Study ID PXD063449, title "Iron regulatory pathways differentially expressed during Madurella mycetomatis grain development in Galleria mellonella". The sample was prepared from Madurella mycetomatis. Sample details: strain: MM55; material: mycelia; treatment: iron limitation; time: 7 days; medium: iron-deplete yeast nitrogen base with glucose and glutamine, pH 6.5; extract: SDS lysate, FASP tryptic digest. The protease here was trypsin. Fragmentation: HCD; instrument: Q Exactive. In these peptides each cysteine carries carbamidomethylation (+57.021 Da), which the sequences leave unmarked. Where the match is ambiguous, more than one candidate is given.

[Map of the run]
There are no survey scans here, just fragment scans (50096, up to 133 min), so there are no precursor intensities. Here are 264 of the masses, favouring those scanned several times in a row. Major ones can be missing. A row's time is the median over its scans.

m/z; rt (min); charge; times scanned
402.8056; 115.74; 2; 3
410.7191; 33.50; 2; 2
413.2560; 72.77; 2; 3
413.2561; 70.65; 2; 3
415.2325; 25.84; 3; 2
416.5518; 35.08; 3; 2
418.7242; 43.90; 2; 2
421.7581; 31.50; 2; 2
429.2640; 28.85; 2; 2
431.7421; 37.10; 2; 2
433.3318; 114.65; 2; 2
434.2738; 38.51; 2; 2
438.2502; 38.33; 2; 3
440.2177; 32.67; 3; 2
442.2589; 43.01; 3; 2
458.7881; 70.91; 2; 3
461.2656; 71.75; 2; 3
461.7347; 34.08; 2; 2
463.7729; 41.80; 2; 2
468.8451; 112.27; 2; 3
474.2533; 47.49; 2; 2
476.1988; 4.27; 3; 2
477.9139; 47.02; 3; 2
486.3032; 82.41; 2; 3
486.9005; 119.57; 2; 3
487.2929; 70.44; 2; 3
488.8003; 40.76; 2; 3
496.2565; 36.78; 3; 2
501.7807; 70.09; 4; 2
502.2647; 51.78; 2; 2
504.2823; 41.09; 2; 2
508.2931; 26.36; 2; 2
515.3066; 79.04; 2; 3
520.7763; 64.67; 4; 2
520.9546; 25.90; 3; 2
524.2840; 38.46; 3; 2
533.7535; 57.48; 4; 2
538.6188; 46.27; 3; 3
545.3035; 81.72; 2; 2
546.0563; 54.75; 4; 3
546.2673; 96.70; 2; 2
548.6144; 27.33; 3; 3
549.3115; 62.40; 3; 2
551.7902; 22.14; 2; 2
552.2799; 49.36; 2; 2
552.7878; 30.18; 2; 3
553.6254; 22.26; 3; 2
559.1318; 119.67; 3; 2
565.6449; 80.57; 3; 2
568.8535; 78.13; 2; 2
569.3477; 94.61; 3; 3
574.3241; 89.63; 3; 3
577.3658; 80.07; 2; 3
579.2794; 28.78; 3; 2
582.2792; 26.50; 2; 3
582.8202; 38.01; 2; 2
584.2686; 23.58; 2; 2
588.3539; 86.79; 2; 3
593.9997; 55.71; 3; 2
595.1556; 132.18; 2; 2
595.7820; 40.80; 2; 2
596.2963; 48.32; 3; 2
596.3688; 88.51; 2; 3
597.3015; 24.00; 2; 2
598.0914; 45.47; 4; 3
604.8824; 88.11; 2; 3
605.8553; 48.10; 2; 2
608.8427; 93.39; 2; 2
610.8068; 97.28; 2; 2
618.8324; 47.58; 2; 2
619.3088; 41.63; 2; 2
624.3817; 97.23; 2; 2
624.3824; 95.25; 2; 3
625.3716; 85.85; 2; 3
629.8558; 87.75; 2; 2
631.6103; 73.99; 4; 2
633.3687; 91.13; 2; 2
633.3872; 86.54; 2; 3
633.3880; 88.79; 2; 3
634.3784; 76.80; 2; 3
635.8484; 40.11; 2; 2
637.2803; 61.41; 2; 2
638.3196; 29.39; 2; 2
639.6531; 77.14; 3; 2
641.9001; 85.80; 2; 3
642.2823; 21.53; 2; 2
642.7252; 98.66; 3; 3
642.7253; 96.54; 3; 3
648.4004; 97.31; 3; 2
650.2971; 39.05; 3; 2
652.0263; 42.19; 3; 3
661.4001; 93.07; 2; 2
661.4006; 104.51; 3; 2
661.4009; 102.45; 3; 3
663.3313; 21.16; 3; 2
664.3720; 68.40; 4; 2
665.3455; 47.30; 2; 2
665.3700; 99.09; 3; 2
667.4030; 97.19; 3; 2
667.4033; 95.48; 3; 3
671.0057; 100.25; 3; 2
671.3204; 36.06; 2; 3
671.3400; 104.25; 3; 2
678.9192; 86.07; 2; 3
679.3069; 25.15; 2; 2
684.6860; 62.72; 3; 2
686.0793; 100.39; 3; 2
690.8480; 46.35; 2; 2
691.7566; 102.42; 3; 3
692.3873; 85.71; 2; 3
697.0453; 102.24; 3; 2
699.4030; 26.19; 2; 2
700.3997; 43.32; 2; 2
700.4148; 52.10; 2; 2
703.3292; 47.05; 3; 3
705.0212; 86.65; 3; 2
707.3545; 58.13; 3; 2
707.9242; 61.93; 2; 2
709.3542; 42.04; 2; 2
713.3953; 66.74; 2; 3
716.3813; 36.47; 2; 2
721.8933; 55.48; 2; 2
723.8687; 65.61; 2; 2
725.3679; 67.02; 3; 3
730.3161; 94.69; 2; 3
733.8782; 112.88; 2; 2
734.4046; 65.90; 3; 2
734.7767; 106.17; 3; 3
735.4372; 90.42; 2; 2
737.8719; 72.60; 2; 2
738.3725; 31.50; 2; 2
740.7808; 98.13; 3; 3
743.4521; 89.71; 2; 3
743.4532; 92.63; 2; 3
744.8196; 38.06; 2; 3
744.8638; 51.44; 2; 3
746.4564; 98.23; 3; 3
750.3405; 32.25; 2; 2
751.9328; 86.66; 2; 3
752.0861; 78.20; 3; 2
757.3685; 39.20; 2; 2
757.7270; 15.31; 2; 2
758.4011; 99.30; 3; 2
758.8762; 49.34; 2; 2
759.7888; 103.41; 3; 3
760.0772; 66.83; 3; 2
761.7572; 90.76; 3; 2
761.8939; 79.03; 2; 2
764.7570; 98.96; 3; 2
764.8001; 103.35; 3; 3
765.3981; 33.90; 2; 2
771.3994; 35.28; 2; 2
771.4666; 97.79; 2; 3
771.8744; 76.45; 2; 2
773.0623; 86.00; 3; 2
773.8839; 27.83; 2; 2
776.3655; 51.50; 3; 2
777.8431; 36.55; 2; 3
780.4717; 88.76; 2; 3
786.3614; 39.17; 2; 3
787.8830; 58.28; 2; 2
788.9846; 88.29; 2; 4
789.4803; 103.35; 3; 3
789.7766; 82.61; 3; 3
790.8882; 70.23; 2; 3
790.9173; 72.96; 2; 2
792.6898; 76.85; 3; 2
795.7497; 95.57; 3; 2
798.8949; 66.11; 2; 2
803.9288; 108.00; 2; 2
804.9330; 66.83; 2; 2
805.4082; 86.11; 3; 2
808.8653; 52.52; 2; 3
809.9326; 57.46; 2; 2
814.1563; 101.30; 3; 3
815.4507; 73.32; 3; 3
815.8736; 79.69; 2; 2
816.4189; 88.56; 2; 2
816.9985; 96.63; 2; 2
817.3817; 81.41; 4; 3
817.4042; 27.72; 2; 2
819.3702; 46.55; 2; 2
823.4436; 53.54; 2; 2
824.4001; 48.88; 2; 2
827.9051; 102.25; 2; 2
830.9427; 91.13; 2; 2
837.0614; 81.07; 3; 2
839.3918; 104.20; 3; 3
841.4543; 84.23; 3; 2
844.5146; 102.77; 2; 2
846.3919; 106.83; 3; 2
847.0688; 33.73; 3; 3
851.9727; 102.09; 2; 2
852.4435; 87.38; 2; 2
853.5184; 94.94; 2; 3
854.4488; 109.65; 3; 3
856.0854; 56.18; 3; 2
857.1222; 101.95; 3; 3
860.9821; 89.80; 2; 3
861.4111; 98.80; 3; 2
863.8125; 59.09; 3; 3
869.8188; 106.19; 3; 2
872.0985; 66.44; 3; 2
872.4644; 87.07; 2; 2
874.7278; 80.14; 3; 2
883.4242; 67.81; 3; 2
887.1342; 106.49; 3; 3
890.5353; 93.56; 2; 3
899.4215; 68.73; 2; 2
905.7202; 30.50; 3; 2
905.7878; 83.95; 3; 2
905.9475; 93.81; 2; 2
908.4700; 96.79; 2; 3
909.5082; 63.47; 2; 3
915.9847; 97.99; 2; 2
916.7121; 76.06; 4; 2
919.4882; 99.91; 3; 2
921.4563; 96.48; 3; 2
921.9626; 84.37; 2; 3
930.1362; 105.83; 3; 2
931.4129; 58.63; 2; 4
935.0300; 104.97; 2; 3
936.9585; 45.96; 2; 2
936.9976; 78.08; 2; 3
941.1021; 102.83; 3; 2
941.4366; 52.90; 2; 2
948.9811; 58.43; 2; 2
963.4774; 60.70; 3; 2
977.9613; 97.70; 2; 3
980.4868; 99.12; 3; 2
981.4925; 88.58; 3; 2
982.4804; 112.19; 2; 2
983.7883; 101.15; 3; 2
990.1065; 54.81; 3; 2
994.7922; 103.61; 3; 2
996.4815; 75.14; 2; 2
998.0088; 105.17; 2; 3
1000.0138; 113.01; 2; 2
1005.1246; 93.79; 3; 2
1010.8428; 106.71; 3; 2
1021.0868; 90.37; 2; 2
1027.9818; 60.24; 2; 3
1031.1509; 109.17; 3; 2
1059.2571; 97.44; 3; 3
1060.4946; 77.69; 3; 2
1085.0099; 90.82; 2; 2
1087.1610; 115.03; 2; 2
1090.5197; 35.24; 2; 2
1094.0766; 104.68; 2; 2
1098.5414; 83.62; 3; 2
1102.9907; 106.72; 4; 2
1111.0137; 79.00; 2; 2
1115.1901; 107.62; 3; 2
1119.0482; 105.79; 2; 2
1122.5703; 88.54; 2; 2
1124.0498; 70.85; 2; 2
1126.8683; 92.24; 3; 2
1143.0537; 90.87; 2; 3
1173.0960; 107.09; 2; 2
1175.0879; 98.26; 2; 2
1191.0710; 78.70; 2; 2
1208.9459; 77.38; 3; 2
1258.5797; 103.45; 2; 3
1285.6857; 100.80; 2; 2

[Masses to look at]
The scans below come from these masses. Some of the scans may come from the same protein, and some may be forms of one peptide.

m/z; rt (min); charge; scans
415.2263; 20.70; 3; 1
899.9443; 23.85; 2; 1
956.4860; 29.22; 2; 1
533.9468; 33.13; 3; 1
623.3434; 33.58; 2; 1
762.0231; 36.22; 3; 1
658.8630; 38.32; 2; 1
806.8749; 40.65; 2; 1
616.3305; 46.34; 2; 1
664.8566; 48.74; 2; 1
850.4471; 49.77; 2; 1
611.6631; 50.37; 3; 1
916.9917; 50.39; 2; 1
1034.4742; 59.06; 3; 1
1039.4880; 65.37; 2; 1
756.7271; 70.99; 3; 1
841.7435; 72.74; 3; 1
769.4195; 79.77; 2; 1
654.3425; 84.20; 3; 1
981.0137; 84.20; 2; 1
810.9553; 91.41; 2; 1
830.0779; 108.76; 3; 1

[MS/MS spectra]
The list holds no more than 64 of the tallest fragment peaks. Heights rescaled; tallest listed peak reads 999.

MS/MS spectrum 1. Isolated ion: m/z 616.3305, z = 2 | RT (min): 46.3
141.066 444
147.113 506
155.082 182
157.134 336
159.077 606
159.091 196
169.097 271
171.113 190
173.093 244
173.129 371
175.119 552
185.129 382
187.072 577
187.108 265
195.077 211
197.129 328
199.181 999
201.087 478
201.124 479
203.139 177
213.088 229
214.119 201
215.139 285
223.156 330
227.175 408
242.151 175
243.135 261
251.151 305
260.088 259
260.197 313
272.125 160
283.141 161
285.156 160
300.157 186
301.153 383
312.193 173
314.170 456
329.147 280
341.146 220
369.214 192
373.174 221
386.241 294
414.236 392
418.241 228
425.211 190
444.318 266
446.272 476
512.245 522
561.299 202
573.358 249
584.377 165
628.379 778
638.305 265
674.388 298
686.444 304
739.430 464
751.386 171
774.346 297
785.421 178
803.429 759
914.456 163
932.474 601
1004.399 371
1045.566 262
Putative IDs:
#1 VSIEELDATVR (99%)
What each peak is: 169.097 (b2-18); 175.119 (y1); 187.108 (b2); 446.272 (y4); 561.299 (y5); 674.388 (y6); 785.421 (y7-18); 803.429 (y7); 914.456 (y8-18); 932.474 (y8); 1045.566 (y9)

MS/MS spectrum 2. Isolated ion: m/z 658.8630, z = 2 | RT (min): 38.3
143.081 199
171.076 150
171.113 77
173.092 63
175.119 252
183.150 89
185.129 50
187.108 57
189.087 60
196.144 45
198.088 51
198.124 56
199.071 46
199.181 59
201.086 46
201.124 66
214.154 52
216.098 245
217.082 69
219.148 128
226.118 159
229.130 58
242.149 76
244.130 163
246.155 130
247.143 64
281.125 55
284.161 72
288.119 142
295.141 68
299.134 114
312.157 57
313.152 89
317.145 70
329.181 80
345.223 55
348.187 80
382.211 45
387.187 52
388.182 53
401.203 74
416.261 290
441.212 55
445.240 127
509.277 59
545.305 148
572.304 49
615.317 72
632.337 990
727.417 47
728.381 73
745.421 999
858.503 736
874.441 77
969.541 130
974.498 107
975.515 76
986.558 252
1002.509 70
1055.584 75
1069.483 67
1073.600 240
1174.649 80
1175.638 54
Putative IDs:
#1 AATSQLISEAVAR (99%)
What each peak is: 143.081 (b2); 171.076 (int(TS-18)); 171.113 (int(AV)); 173.092 (int(AT)); 175.119 (y1); 189.087 (int(TS)); 198.088 (int(SQ-18)); 199.071 (int(SE-18)); 201.086 (int(EA)); 201.124 (int(IS)); 214.154 (int(QL-28)); 216.098 (int(SQ)); 217.082 (int(SE)); 226.118 (b3-18); 229.130 (y2-17); 242.149 (int(QL)); 244.130 (b3); 246.155 (y2); 288.119 (int(SEA)); 299.134 (int(TSQ-18)); 313.152 (b4-18); 317.145 (int(TSQ)); 329.181 (int(SQL)); 345.223 (y3); 387.187 (int(SEAV)); 388.182 (int(ATSQ)); 401.203 (int(ISEA)); 416.261 (y4); 441.212 (b5-18); 545.305 (y5); 572.304 (b6); 615.317 (y6-17); 632.337 (y6); 727.417 (y7-18); 745.421 (y7); 858.503 (y8); 969.541 (y9-17); 986.558 (y9); 1055.584 (y10-18); 1073.600 (y10); 1174.649 (y11)

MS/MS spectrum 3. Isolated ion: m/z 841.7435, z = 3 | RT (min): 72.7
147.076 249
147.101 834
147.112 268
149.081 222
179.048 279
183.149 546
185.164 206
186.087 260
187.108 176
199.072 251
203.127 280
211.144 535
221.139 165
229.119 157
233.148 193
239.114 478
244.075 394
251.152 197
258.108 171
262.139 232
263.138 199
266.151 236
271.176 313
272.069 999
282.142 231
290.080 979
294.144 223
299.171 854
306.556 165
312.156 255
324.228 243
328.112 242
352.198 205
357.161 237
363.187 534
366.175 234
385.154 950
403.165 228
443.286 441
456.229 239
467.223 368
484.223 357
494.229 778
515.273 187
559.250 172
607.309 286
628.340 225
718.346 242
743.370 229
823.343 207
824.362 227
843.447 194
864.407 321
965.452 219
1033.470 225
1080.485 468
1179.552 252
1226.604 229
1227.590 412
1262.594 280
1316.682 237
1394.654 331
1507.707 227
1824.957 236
Putative IDs:
#1 ECLVYLTHLDVVDTEQIMTDK selected as M+1 (99%)
What each peak is: 147.112 (y1); 262.139 (y2); 272.069 (b2-18); 290.080 (b2); 352.198 (int(LTH)); 363.187 (y3); 366.175 (int(HLD)); 385.154 (b3-18); 403.165 (b3); 467.223 (int(THLD)); 484.223 (b4-18); 494.229 (y4); 607.309 (y5); 718.346 (y6-17); 864.407 (y7); 965.452 (y8); 1080.485 (y9); 1179.552 (y10)

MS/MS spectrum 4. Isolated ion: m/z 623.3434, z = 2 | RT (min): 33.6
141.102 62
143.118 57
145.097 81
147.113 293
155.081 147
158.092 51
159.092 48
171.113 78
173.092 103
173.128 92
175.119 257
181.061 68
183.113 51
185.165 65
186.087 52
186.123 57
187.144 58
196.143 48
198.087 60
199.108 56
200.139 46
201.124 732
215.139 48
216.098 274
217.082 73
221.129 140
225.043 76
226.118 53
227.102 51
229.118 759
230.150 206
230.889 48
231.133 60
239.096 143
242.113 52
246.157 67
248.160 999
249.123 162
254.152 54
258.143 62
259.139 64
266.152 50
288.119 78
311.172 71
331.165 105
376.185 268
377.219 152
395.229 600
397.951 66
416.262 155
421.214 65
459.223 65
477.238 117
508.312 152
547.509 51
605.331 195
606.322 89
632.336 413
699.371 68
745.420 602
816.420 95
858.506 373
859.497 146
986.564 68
Against scan 2, the neutral mass is about 71.04 Da lighter. The peaks in common include that scan's y1, y2, y4, y6, y7, y8 and y9. Shifted by that mass: scan 2's b3 to 173.092 (b2 here).
Putative IDs:
#1 ATSQLISEAVAR (99%)
What each peak is: 145.097 (a2); 155.081 (b2-18); 158.092 (y1-17); 173.092 (b2); 175.119 (y1); 242.113 (b3-18); 246.157 (y2); 288.119 (int(SEA)); 416.262 (y4); 632.336 (y6); 745.420 (y7); 858.506 (y8); 986.564 (y9)

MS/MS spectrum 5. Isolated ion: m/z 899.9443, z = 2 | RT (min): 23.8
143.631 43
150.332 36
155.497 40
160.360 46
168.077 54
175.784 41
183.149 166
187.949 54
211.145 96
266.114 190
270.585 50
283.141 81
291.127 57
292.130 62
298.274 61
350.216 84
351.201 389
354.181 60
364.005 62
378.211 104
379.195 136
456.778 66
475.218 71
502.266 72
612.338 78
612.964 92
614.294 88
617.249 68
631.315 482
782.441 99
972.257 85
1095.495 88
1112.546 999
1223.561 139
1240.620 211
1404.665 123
Putative IDs:
#1 QGPIYQPGQAQPGTSNR (90%)
What each peak is: 168.077 (b2-18); 183.149 (int(PI-28)); 211.145 (int(PI)); 266.114 (b3-17); 283.141 (b3); 292.130 (int(YQ)); 378.211 (b4-18); 379.195 (b4-17); 502.266 (int(PIYQ)); 614.294 (y6-17); 631.315 (y6); 1112.546 (y11); 1223.561 (y12-17); 1240.620 (y12)

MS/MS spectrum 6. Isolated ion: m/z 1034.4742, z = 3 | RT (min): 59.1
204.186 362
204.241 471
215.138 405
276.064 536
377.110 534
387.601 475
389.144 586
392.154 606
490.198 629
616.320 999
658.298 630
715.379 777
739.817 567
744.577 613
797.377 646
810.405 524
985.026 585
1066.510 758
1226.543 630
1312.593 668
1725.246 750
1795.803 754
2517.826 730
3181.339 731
Putative IDs:
#1 ITCDLAPQQVHTFYEACGYMVAAQGNR selected as M+1 (60%)
What each peak is: 215.138 (b2); 377.110 (int(TCD)); 490.198 (b4); 616.320 (y6); 715.379 (y7); 1066.510 (y10); 1226.543 (y11)

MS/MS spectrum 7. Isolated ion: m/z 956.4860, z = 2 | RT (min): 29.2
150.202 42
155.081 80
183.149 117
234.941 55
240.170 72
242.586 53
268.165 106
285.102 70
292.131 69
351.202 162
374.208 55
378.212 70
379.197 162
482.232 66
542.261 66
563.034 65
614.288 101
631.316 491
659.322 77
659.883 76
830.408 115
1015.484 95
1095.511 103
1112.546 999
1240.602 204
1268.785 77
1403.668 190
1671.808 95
Compared with scan 5, the neutral mass is about 113.08 Da heavier. Shared peaks include that scan's y6, y11 and y12.
Putative IDs:
#1 IQGPIYQPGQAQPGTSNR (90%)
What each peak is: 155.081 (int(GP)); 268.165 (int(GPI)); 292.131 (int(YQ)); 374.208 (int(PIY)); 378.212 (b4-18); 379.197 (b4-17); 482.232 (int(PGQAQ)); 614.288 (y6-17); 631.316 (y6); 830.408 (y8); 1015.484 (y10); 1095.511 (y11-17); 1112.546 (y11); 1240.602 (y12); 1403.668 (y13)

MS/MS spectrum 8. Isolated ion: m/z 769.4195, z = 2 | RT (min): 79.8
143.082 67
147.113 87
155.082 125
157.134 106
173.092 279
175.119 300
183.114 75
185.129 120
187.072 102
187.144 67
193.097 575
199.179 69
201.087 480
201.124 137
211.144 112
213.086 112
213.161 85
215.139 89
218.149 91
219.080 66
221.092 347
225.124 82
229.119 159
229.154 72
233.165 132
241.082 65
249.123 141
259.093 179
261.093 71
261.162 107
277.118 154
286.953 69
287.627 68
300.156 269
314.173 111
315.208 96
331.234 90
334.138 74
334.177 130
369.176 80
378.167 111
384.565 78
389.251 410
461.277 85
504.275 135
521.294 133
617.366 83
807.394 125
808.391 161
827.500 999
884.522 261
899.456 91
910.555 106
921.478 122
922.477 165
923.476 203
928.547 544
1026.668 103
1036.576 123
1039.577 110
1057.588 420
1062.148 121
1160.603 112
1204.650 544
Putative IDs:
#1 GYIFETPLIDTLR (99%)
What each peak is: 175.119 (y1); 187.144 (int(TL-28)); 193.097 (a2); 201.124 (int(ID-28)); 211.144 (int(PL)); 215.139 (int(TL)); 221.092 (b2); 229.119 (int(ID)); 233.165 (int(IF-28)); 249.123 (int(FE-28)); 261.162 (int(IF)); 277.118 (int(FE)); 334.177 (b3); 378.167 (int(FET)); 389.251 (y3); 504.275 (y4); 617.366 (y5); 808.391 (b7); 827.500 (y7); 921.478 (b8); 928.547 (y8); 1039.577 (y9-18); 1057.588 (y9); 1204.650 (y10)

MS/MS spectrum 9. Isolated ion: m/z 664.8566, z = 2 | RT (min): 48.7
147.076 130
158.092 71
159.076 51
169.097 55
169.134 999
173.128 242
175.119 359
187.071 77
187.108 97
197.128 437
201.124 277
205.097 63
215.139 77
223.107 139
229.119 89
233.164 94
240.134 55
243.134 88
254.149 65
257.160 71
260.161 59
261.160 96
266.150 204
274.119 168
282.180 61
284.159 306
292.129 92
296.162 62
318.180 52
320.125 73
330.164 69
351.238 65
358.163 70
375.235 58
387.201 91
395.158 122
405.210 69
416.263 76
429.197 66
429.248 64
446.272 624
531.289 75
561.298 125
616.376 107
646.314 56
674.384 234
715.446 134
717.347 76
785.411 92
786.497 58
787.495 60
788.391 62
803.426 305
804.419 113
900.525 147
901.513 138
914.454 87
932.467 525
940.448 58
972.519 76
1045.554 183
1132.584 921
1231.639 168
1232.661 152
Compared with scan 1, this peptide measures about 97.05 Da heavier. Recurring here: scan 1's y1, y4, y5, y6, y7, y8 and y9. Moved by the same mass: that scan's b2 to 284.159 (b3 here).
Putative IDs:
#1 PVSIEELDATVR (99%)
What each peak is: 158.092 (y1-17); 159.076 (int(DA-28)); 169.097 (int(VS-18)); 169.134 (a2); 173.128 (int(SI-28)); 175.119 (y1); 187.071 (int(DA)); 187.108 (int(VS)); 197.128 (b2); 201.124 (int(SI)); 215.139 (int(IE-28)); 229.119 (int(LD)); 243.134 (int(IE)); 257.160 (y2-17); 266.150 (b3-18); 284.159 (b3); 330.164 (int(SIE)); 358.163 (int(ELD)); 375.235 (y3); 429.197 (int(ELDA)); 429.248 (y4-17); 446.272 (y4); 561.298 (y5); 674.384 (y6); 785.411 (y7-18); 803.426 (y7); 914.454 (y8-18); 932.467 (y8); 1045.554 (y9); 1132.584 (y10)

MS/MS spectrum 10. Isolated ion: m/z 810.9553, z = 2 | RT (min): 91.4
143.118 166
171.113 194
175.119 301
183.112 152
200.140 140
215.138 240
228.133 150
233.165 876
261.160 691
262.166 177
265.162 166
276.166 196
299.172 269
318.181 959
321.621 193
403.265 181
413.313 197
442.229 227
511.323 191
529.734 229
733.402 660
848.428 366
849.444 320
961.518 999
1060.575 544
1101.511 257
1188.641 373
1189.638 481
Putative IDs:
#1 FLGLQVLDNVIMTR selected as M+2 (99%)
What each peak is: 143.118 (int(LG-28)); 171.113 (int(LG)); 175.119 (y1); 200.140 (int(QV-28)); 228.133 (int(QV)); 233.165 (a2); 261.160 (b2); 276.166 (y2); 299.172 (int(GLQ)); 318.181 (b3); 442.229 (int(VLDN)); 733.402 (y6); 848.428 (y7); 961.518 (y8); 1060.575 (y9); 1188.641 (y10); 1189.638 (y10 isotope)

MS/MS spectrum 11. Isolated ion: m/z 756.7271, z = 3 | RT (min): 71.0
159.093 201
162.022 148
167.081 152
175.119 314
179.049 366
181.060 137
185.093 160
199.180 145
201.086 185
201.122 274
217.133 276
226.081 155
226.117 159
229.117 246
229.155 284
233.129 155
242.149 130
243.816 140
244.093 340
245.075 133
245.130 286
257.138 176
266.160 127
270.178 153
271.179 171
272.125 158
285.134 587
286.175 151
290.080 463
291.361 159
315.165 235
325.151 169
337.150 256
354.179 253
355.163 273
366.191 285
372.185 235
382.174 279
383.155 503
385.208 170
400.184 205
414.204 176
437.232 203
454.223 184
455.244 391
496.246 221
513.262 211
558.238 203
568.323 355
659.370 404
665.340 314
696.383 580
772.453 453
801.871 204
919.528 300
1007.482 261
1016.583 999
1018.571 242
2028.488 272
Putative IDs:
#1 HFVALQPSENEPFIEEIIR (99%)
What each peak is: 175.119 (y1); 257.138 (a2); 271.179 (y2-17); 285.134 (b2); 366.191 (b3-18); 437.232 (b4-18); 455.244 (b4); 496.246 (b9-18(2+)); 568.323 (b5); 659.370 (y5); 696.383 (b6); 772.453 (y6); 919.528 (y7); 1016.583 (y8)

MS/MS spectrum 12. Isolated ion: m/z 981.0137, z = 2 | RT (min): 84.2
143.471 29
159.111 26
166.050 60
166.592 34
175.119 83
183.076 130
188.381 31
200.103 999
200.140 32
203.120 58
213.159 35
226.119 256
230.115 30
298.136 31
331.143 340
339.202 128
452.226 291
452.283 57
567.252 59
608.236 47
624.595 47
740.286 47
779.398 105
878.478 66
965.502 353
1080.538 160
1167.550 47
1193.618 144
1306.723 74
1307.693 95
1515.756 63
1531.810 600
Putative IDs:
#1 AQMVPQLLDSVLVDYNR (99%)
What each peak is: 175.119 (y1); 183.076 (b2-17); 200.103 (b2); 213.159 (int(VL)); 226.119 (int(PQ)); 331.143 (b3); 339.202 (int(PQL)); 452.226 (y3); 567.252 (y4); 779.398 (y6); 878.478 (y7); 965.502 (y8); 1080.538 (y9); 1193.618 (y10); 1531.810 (y13)

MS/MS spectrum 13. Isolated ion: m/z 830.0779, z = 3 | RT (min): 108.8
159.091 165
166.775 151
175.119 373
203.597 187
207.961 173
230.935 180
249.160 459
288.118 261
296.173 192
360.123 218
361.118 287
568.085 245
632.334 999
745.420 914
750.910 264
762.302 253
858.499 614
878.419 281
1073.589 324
Against scan 2, this peptide measures about 1171.50 Da heavier. The peaks in common include scan 2's y1, y6, y7, y8 and y10.
Putative IDs:
#1 LYNDMLQMYAATSQLISEAVAR (90%)
What each peak is: 175.119 (y1); 249.160 (a2); 288.118 (int(SEA)); 361.118 (int(NDM)); 632.334 (y6); 745.420 (y7); 858.499 (y8); 878.419 (b7); 1073.589 (y10)

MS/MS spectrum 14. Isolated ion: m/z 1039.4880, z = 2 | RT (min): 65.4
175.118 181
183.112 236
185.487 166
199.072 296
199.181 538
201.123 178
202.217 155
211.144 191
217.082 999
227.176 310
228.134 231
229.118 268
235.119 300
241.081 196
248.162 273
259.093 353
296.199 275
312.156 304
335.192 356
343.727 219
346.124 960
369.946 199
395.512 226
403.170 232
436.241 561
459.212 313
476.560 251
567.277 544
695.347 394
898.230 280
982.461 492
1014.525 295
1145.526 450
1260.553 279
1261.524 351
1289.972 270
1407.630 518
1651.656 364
Putative IDs:
#1 LLSEEVFDYSAEQMTSTK (99%)
What each peak is: 199.181 (a2); 227.176 (b2); 248.162 (y2); 296.199 (b3-18); 335.192 (y3); 346.124 (int(SEE)); 436.241 (y4); 459.212 (int(LSEE)); 567.277 (y5); 695.347 (y6); 982.461 (y9); 1145.526 (y10); 1260.553 (y11); 1407.630 (y12)

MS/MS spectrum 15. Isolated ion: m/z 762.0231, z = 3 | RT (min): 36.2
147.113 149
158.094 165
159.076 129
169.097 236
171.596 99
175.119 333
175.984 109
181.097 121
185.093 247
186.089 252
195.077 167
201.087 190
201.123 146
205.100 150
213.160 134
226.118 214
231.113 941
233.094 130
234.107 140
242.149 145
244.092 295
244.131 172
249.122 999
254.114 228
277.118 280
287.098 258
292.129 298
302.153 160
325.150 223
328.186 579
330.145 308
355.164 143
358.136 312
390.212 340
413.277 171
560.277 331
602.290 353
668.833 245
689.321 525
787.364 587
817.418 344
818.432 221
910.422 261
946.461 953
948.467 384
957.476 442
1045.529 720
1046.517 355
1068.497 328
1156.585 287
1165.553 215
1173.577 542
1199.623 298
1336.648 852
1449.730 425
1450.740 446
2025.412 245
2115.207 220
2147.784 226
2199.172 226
Putative IDs:
#1 EFAGDNAELYQVEKEQQER selected as M+1 (99%)
What each peak is: 158.094 (y1-17); 175.119 (y1); 244.092 (int(AGD)); 249.122 (a2); 277.118 (b2); 287.098 (int(GDN)); 330.145 (b3-18); 358.136 (int(AGDN)); 560.277 (y4); 668.833 (y10(2+)); 689.321 (y5); 817.418 (y6); 946.461 (y7); 1045.529 (y8); 1068.497 (y18-18(2+)); 1173.577 (y9); 1336.648 (y10); 1449.730 (y11); 1450.740 (y11 isotope)

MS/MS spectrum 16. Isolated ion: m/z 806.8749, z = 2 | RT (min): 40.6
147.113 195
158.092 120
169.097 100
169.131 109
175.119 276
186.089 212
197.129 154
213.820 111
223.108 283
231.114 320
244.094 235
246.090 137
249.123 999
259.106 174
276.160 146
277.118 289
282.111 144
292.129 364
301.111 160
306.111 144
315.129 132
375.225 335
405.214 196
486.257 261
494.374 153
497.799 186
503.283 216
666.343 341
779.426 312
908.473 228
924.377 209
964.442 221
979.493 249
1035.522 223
Putative IDs:
#1 EFAGDNAELYQVEK (99%)
What each peak is: 147.113 (y1); 158.092 (int(NA-28)); 186.089 (int(NA)); 244.094 (int(AGD)); 249.123 (a2); 259.106 (b2-18); 276.160 (y2); 277.118 (b2); 292.129 (int(YQ)); 301.111 (int(DNA)); 315.129 (int(NAE)); 375.225 (y3); 405.214 (int(LYQ)); 486.257 (y4-17); 503.283 (y4); 666.343 (y5); 779.426 (y6); 908.473 (y7); 979.493 (y8)

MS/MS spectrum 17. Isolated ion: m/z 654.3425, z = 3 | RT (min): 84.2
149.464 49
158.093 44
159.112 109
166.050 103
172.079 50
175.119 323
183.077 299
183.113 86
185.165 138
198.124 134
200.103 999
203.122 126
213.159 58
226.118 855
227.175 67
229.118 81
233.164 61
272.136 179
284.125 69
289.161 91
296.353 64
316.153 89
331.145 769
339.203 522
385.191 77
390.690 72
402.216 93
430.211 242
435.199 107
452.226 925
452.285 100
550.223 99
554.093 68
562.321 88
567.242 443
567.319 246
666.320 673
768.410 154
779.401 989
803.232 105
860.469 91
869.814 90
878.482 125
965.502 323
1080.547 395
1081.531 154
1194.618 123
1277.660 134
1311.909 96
The same neutral mass as scan 12, in a different charge state and at about the same time. The peaks in common include scan 12's b3, y1, y3, y4, y6, y7, y8 and y9.
Putative IDs:
#1 AQMVPQLLDSVLVDYNR (99%)
What each peak is: 158.093 (y1-17); 175.119 (y1); 183.077 (b2-17); 185.165 (int(VL-28)); 198.124 (int(PQ-28)); 200.103 (b2); 213.159 (int(VL)); 226.118 (int(PQ)); 227.175 (int(LL)); 229.118 (int(LD)); 272.136 (y2-17); 284.125 (y4(2+)); 289.161 (y2); 316.153 (int(LDS)); 331.145 (b3); 339.203 (int(PQL)); 402.216 (a4); 430.211 (b4); 435.199 (y3-17); 452.226 (y3); 452.285 (int(PQLL)); 550.223 (y4-17); 567.242 (y4); 666.320 (y5); 768.410 (b7); 779.401 (y6); 860.469 (y7-18); 878.482 (y7); 965.502 (y8); 1080.547 (y9)

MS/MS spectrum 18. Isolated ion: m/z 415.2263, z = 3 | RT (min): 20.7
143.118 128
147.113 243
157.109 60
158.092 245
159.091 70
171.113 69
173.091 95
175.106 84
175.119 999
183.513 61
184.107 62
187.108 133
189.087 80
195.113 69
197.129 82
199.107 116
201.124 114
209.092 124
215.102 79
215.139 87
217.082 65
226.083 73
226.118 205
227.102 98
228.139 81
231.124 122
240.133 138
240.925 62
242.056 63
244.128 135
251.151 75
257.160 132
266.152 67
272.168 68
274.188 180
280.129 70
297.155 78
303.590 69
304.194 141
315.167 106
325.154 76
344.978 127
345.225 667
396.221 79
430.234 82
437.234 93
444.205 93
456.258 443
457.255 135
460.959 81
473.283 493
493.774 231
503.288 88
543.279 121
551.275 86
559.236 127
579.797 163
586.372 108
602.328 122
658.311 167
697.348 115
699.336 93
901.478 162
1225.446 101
Putative IDs:
#1 VDKAEDLQAVR (99%)
What each peak is: 143.118 (int(AV-28)); 157.109 (y1-18); 158.092 (y1-17); 171.113 (int(AV)); 175.119 (y1); 187.108 (a2); 199.107 (b4-17(2+)); 215.102 (b2); 244.128 (int(DK)); 257.160 (y2-17); 274.188 (y2); 315.167 (int(DKA)); 345.225 (y3); 396.221 (b4-18); 456.258 (y4-17); 473.283 (y4); 543.279 (b5); 586.372 (y5); 658.311 (b6); 901.478 (y8)

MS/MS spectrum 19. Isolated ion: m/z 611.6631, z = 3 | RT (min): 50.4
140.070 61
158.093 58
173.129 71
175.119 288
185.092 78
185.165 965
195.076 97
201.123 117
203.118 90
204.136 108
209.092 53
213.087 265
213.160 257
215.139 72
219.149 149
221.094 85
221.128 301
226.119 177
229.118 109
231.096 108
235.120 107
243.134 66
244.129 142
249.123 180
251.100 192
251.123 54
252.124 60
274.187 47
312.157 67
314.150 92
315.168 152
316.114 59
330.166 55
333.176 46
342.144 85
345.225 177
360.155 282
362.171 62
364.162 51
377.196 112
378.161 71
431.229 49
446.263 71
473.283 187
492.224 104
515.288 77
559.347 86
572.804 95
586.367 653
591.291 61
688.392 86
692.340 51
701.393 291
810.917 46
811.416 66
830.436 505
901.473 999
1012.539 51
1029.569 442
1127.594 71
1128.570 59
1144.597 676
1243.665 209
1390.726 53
Against scan 18, the neutral mass is about 589.31 Da heavier. The peaks in common include scan 18's y1, y2, y3, y4, y5 and y8.
Putative IDs:
#1 LVETFVDKAEDLQAVR (99%)
What each peak is: 158.093 (y1-17); 175.119 (y1); 185.165 (a2); 201.123 (int(VE-28)); 213.087 (int(ET-18)); 213.160 (b2); 221.128 (int(TF-28)); 229.118 (int(VE)); 231.096 (int(ET)); 244.129 (int(DK)); 249.123 (int(TF)); 274.187 (y2); 312.157 (int(VET-18)); 315.168 (int(DKA)); 316.114 (int(AED)); 330.166 (int(VET)); 345.225 (y3); 362.171 (int(FVD)); 473.283 (y4); 515.288 (y9(2+)); 572.804 (y10(2+)); 586.367 (y5); 701.393 (y6); 810.917 (y14(2+)); 811.416 (y14(2+) isotope); 830.436 (y7); 901.473 (y8); 1012.539 (y9-17); 1029.569 (y9); 1144.597 (y10); 1243.665 (y11); 1390.726 (y12)
Apparently also in the isolation window: YGVEDKLSHVSTGGGASLELLEGK/4 at m/z 612.32, with 204.136 (y2); 221.094 (b2); 333.176 (y3); 446.263 (y4); 559.347 (y5); 688.392 (y6); 1128.570 (b10)

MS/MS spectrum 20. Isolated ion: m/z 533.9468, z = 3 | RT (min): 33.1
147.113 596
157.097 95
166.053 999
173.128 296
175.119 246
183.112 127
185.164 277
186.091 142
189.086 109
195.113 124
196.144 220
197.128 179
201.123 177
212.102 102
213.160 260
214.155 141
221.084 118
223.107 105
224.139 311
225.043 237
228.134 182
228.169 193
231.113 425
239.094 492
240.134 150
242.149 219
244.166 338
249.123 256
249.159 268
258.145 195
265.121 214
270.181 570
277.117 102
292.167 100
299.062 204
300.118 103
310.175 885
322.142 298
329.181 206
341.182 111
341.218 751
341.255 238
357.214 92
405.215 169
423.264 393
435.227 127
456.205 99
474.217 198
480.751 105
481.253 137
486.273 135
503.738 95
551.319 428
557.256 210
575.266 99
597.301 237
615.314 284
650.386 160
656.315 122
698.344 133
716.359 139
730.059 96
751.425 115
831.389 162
Putative IDs:
#1 EFVKETDTVQLYK (99%)
What each peak is: 147.113 (y1); 249.123 (a2); 277.117 (b2); 292.167 (y2-18); 310.175 (y2); 329.181 (int(TVQ)); 341.218 (int(VQL)); 357.214 (int(VKE)); 405.215 (int(QLY)); 423.264 (y3); 474.217 (int(KETD)); 486.273 (b4-18); 551.319 (y4); 615.314 (b5-18); 650.386 (y5); 716.359 (b6-18); 751.425 (y6); 831.389 (b7-18)

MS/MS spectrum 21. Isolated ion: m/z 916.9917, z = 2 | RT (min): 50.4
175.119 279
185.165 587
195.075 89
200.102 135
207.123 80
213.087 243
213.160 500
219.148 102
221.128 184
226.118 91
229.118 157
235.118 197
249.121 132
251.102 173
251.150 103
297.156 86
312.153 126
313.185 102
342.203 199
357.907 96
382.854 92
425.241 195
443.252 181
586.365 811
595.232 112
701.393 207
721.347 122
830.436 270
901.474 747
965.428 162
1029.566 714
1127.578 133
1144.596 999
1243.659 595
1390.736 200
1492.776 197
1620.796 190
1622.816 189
The same neutral mass as scan 19, at another charge and at about the same time. Recurring here: that scan's y5, y6, y7, y8, y9, y10, y11 and y12.
Putative IDs:
#1 LVETFVDKAEDLQAVR (99%)
What each peak is: 175.119 (y1); 185.165 (a2); 200.102 (int(QA)); 213.160 (b2); 221.128 (int(TF-28)); 229.118 (int(VE)); 249.121 (int(TF)); 313.185 (int(LQA)); 342.203 (b3); 425.241 (b4-18); 443.252 (b4); 586.365 (y5); 701.393 (y6); 830.436 (y7); 901.474 (y8); 1029.566 (y9); 1127.578 (y10-17); 1144.596 (y10); 1243.659 (y11); 1390.736 (y12)

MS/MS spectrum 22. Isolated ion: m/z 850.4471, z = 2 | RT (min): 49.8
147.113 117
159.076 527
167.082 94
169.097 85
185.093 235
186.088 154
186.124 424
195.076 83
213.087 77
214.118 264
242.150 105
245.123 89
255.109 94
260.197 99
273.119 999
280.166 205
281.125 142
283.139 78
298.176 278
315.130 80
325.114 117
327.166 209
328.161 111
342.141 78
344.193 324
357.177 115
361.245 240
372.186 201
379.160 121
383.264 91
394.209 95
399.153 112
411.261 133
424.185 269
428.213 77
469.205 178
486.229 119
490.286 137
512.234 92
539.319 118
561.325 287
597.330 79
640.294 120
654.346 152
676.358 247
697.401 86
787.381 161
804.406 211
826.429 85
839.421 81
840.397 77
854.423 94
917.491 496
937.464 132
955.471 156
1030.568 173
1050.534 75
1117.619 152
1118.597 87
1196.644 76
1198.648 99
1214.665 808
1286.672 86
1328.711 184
Putative IDs:
#1 SANVNPSILQDAETIK (99%)
What each peak is: 147.113 (y1); 159.076 (b2); 167.082 (int(PS-18)); 185.093 (int(PS)); 186.088 (int(AN)); 186.124 (int(NV-28)); 214.118 (int(NV)); 242.150 (int(LQ)); 245.123 (a3); 255.109 (b3-18); 260.197 (y2); 273.119 (b3); 280.166 (int(PSI-18)); 298.176 (int(PSI)); 315.130 (int(QDA)); 328.161 (int(NVN)); 344.193 (a4); 357.177 (int(LQD)); 361.245 (y3); 372.186 (b4); 411.261 (int(PSIL)); 428.213 (int(LQDA)); 469.205 (b5-17); 486.229 (b5); 490.286 (y4); 539.319 (int(PSILQ)); 561.325 (y5); 654.346 (int(PSILQD)); 676.358 (y6); 787.381 (y7-17); 804.406 (y7); 917.491 (y8); 1030.568 (y9); 1117.619 (y10); 1196.644 (y11-18); 1214.665 (y11); 1328.711 (y12)

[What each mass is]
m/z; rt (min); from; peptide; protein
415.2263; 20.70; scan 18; VDKAEDLQAVR; Exportin-1 (A0A175VSW0)
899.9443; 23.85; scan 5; QGPIYQPGQAQPGTSNR; Exportin-1 (A0A175VSW0)
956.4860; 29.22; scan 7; IQGPIYQPGQAQPGTSNR; Exportin-1 (A0A175VSW0)
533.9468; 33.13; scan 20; EFVKETDTVQLYK; Exportin-1 (A0A175VSW0)
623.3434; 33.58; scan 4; ATSQLISEAVAR; Exportin-1 (A0A175VSW0)
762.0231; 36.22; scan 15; EFAGDNAELYQVEKEQQER selected as M+1; Exportin-1 (A0A175VSW0)
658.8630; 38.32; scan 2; AATSQLISEAVAR; Exportin-1 (A0A175VSW0)
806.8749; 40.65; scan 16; EFAGDNAELYQVEK; Exportin-1 (A0A175VSW0)
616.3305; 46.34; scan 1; VSIEELDATVR; Exportin-1 (A0A175VSW0)
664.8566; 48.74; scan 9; PVSIEELDATVR; Exportin-1 (A0A175VSW0)
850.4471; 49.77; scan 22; SANVNPSILQDAETIK; Exportin-1 (A0A175VSW0)
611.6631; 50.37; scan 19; LVETFVDKAEDLQAVR; Exportin-1 (A0A175VSW0)
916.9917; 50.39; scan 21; LVETFVDKAEDLQAVR; Exportin-1 (A0A175VSW0)
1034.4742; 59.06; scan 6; ITCDLAPQQVHTFYEACGYMVAAQGNR selected as M+1 (uncertain); Exportin-1 (A0A175VSW0), if the peptide is right
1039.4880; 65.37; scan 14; LLSEEVFDYSAEQMTSTK; Exportin-1 (A0A175VSW0)
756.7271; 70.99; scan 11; HFVALQPSENEPFIEEIIR; Exportin-1 (A0A175VSW0)
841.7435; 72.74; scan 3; ECLVYLTHLDVVDTEQIMTDK selected as M+1; Exportin-1 (A0A175VSW0)
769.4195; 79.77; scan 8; GYIFETPLIDTLR; Exportin-1 (A0A175VSW0)
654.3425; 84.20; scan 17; AQMVPQLLDSVLVDYNR; Exportin-1 (A0A175VSW0)
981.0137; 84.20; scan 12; AQMVPQLLDSVLVDYNR; Exportin-1 (A0A175VSW0)
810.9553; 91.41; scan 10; FLGLQVLDNVIMTR selected as M+2; Exportin-1 (A0A175VSW0)
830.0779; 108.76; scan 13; LYNDMLQMYAATSQLISEAVAR; Exportin-1 (A0A175VSW0)

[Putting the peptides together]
- Scans 1, 2, 3, 4, 5, 7, 8, 9, 10, 11, 12, 13, 14, 15, 16, 17, 18, 19, 20, 21 and 22: 19 peptides of Exportin-1 (MMYC01_208241, A0A175VSW0). These scans cover residues 2-13, 47-60, 143-160, 209-221, 429-441, 445-465, 584-602, 657-672, 699-720, 744-776, 951-968 and 1021-1039 of its 1066 residues. Scan 6 may belong here too.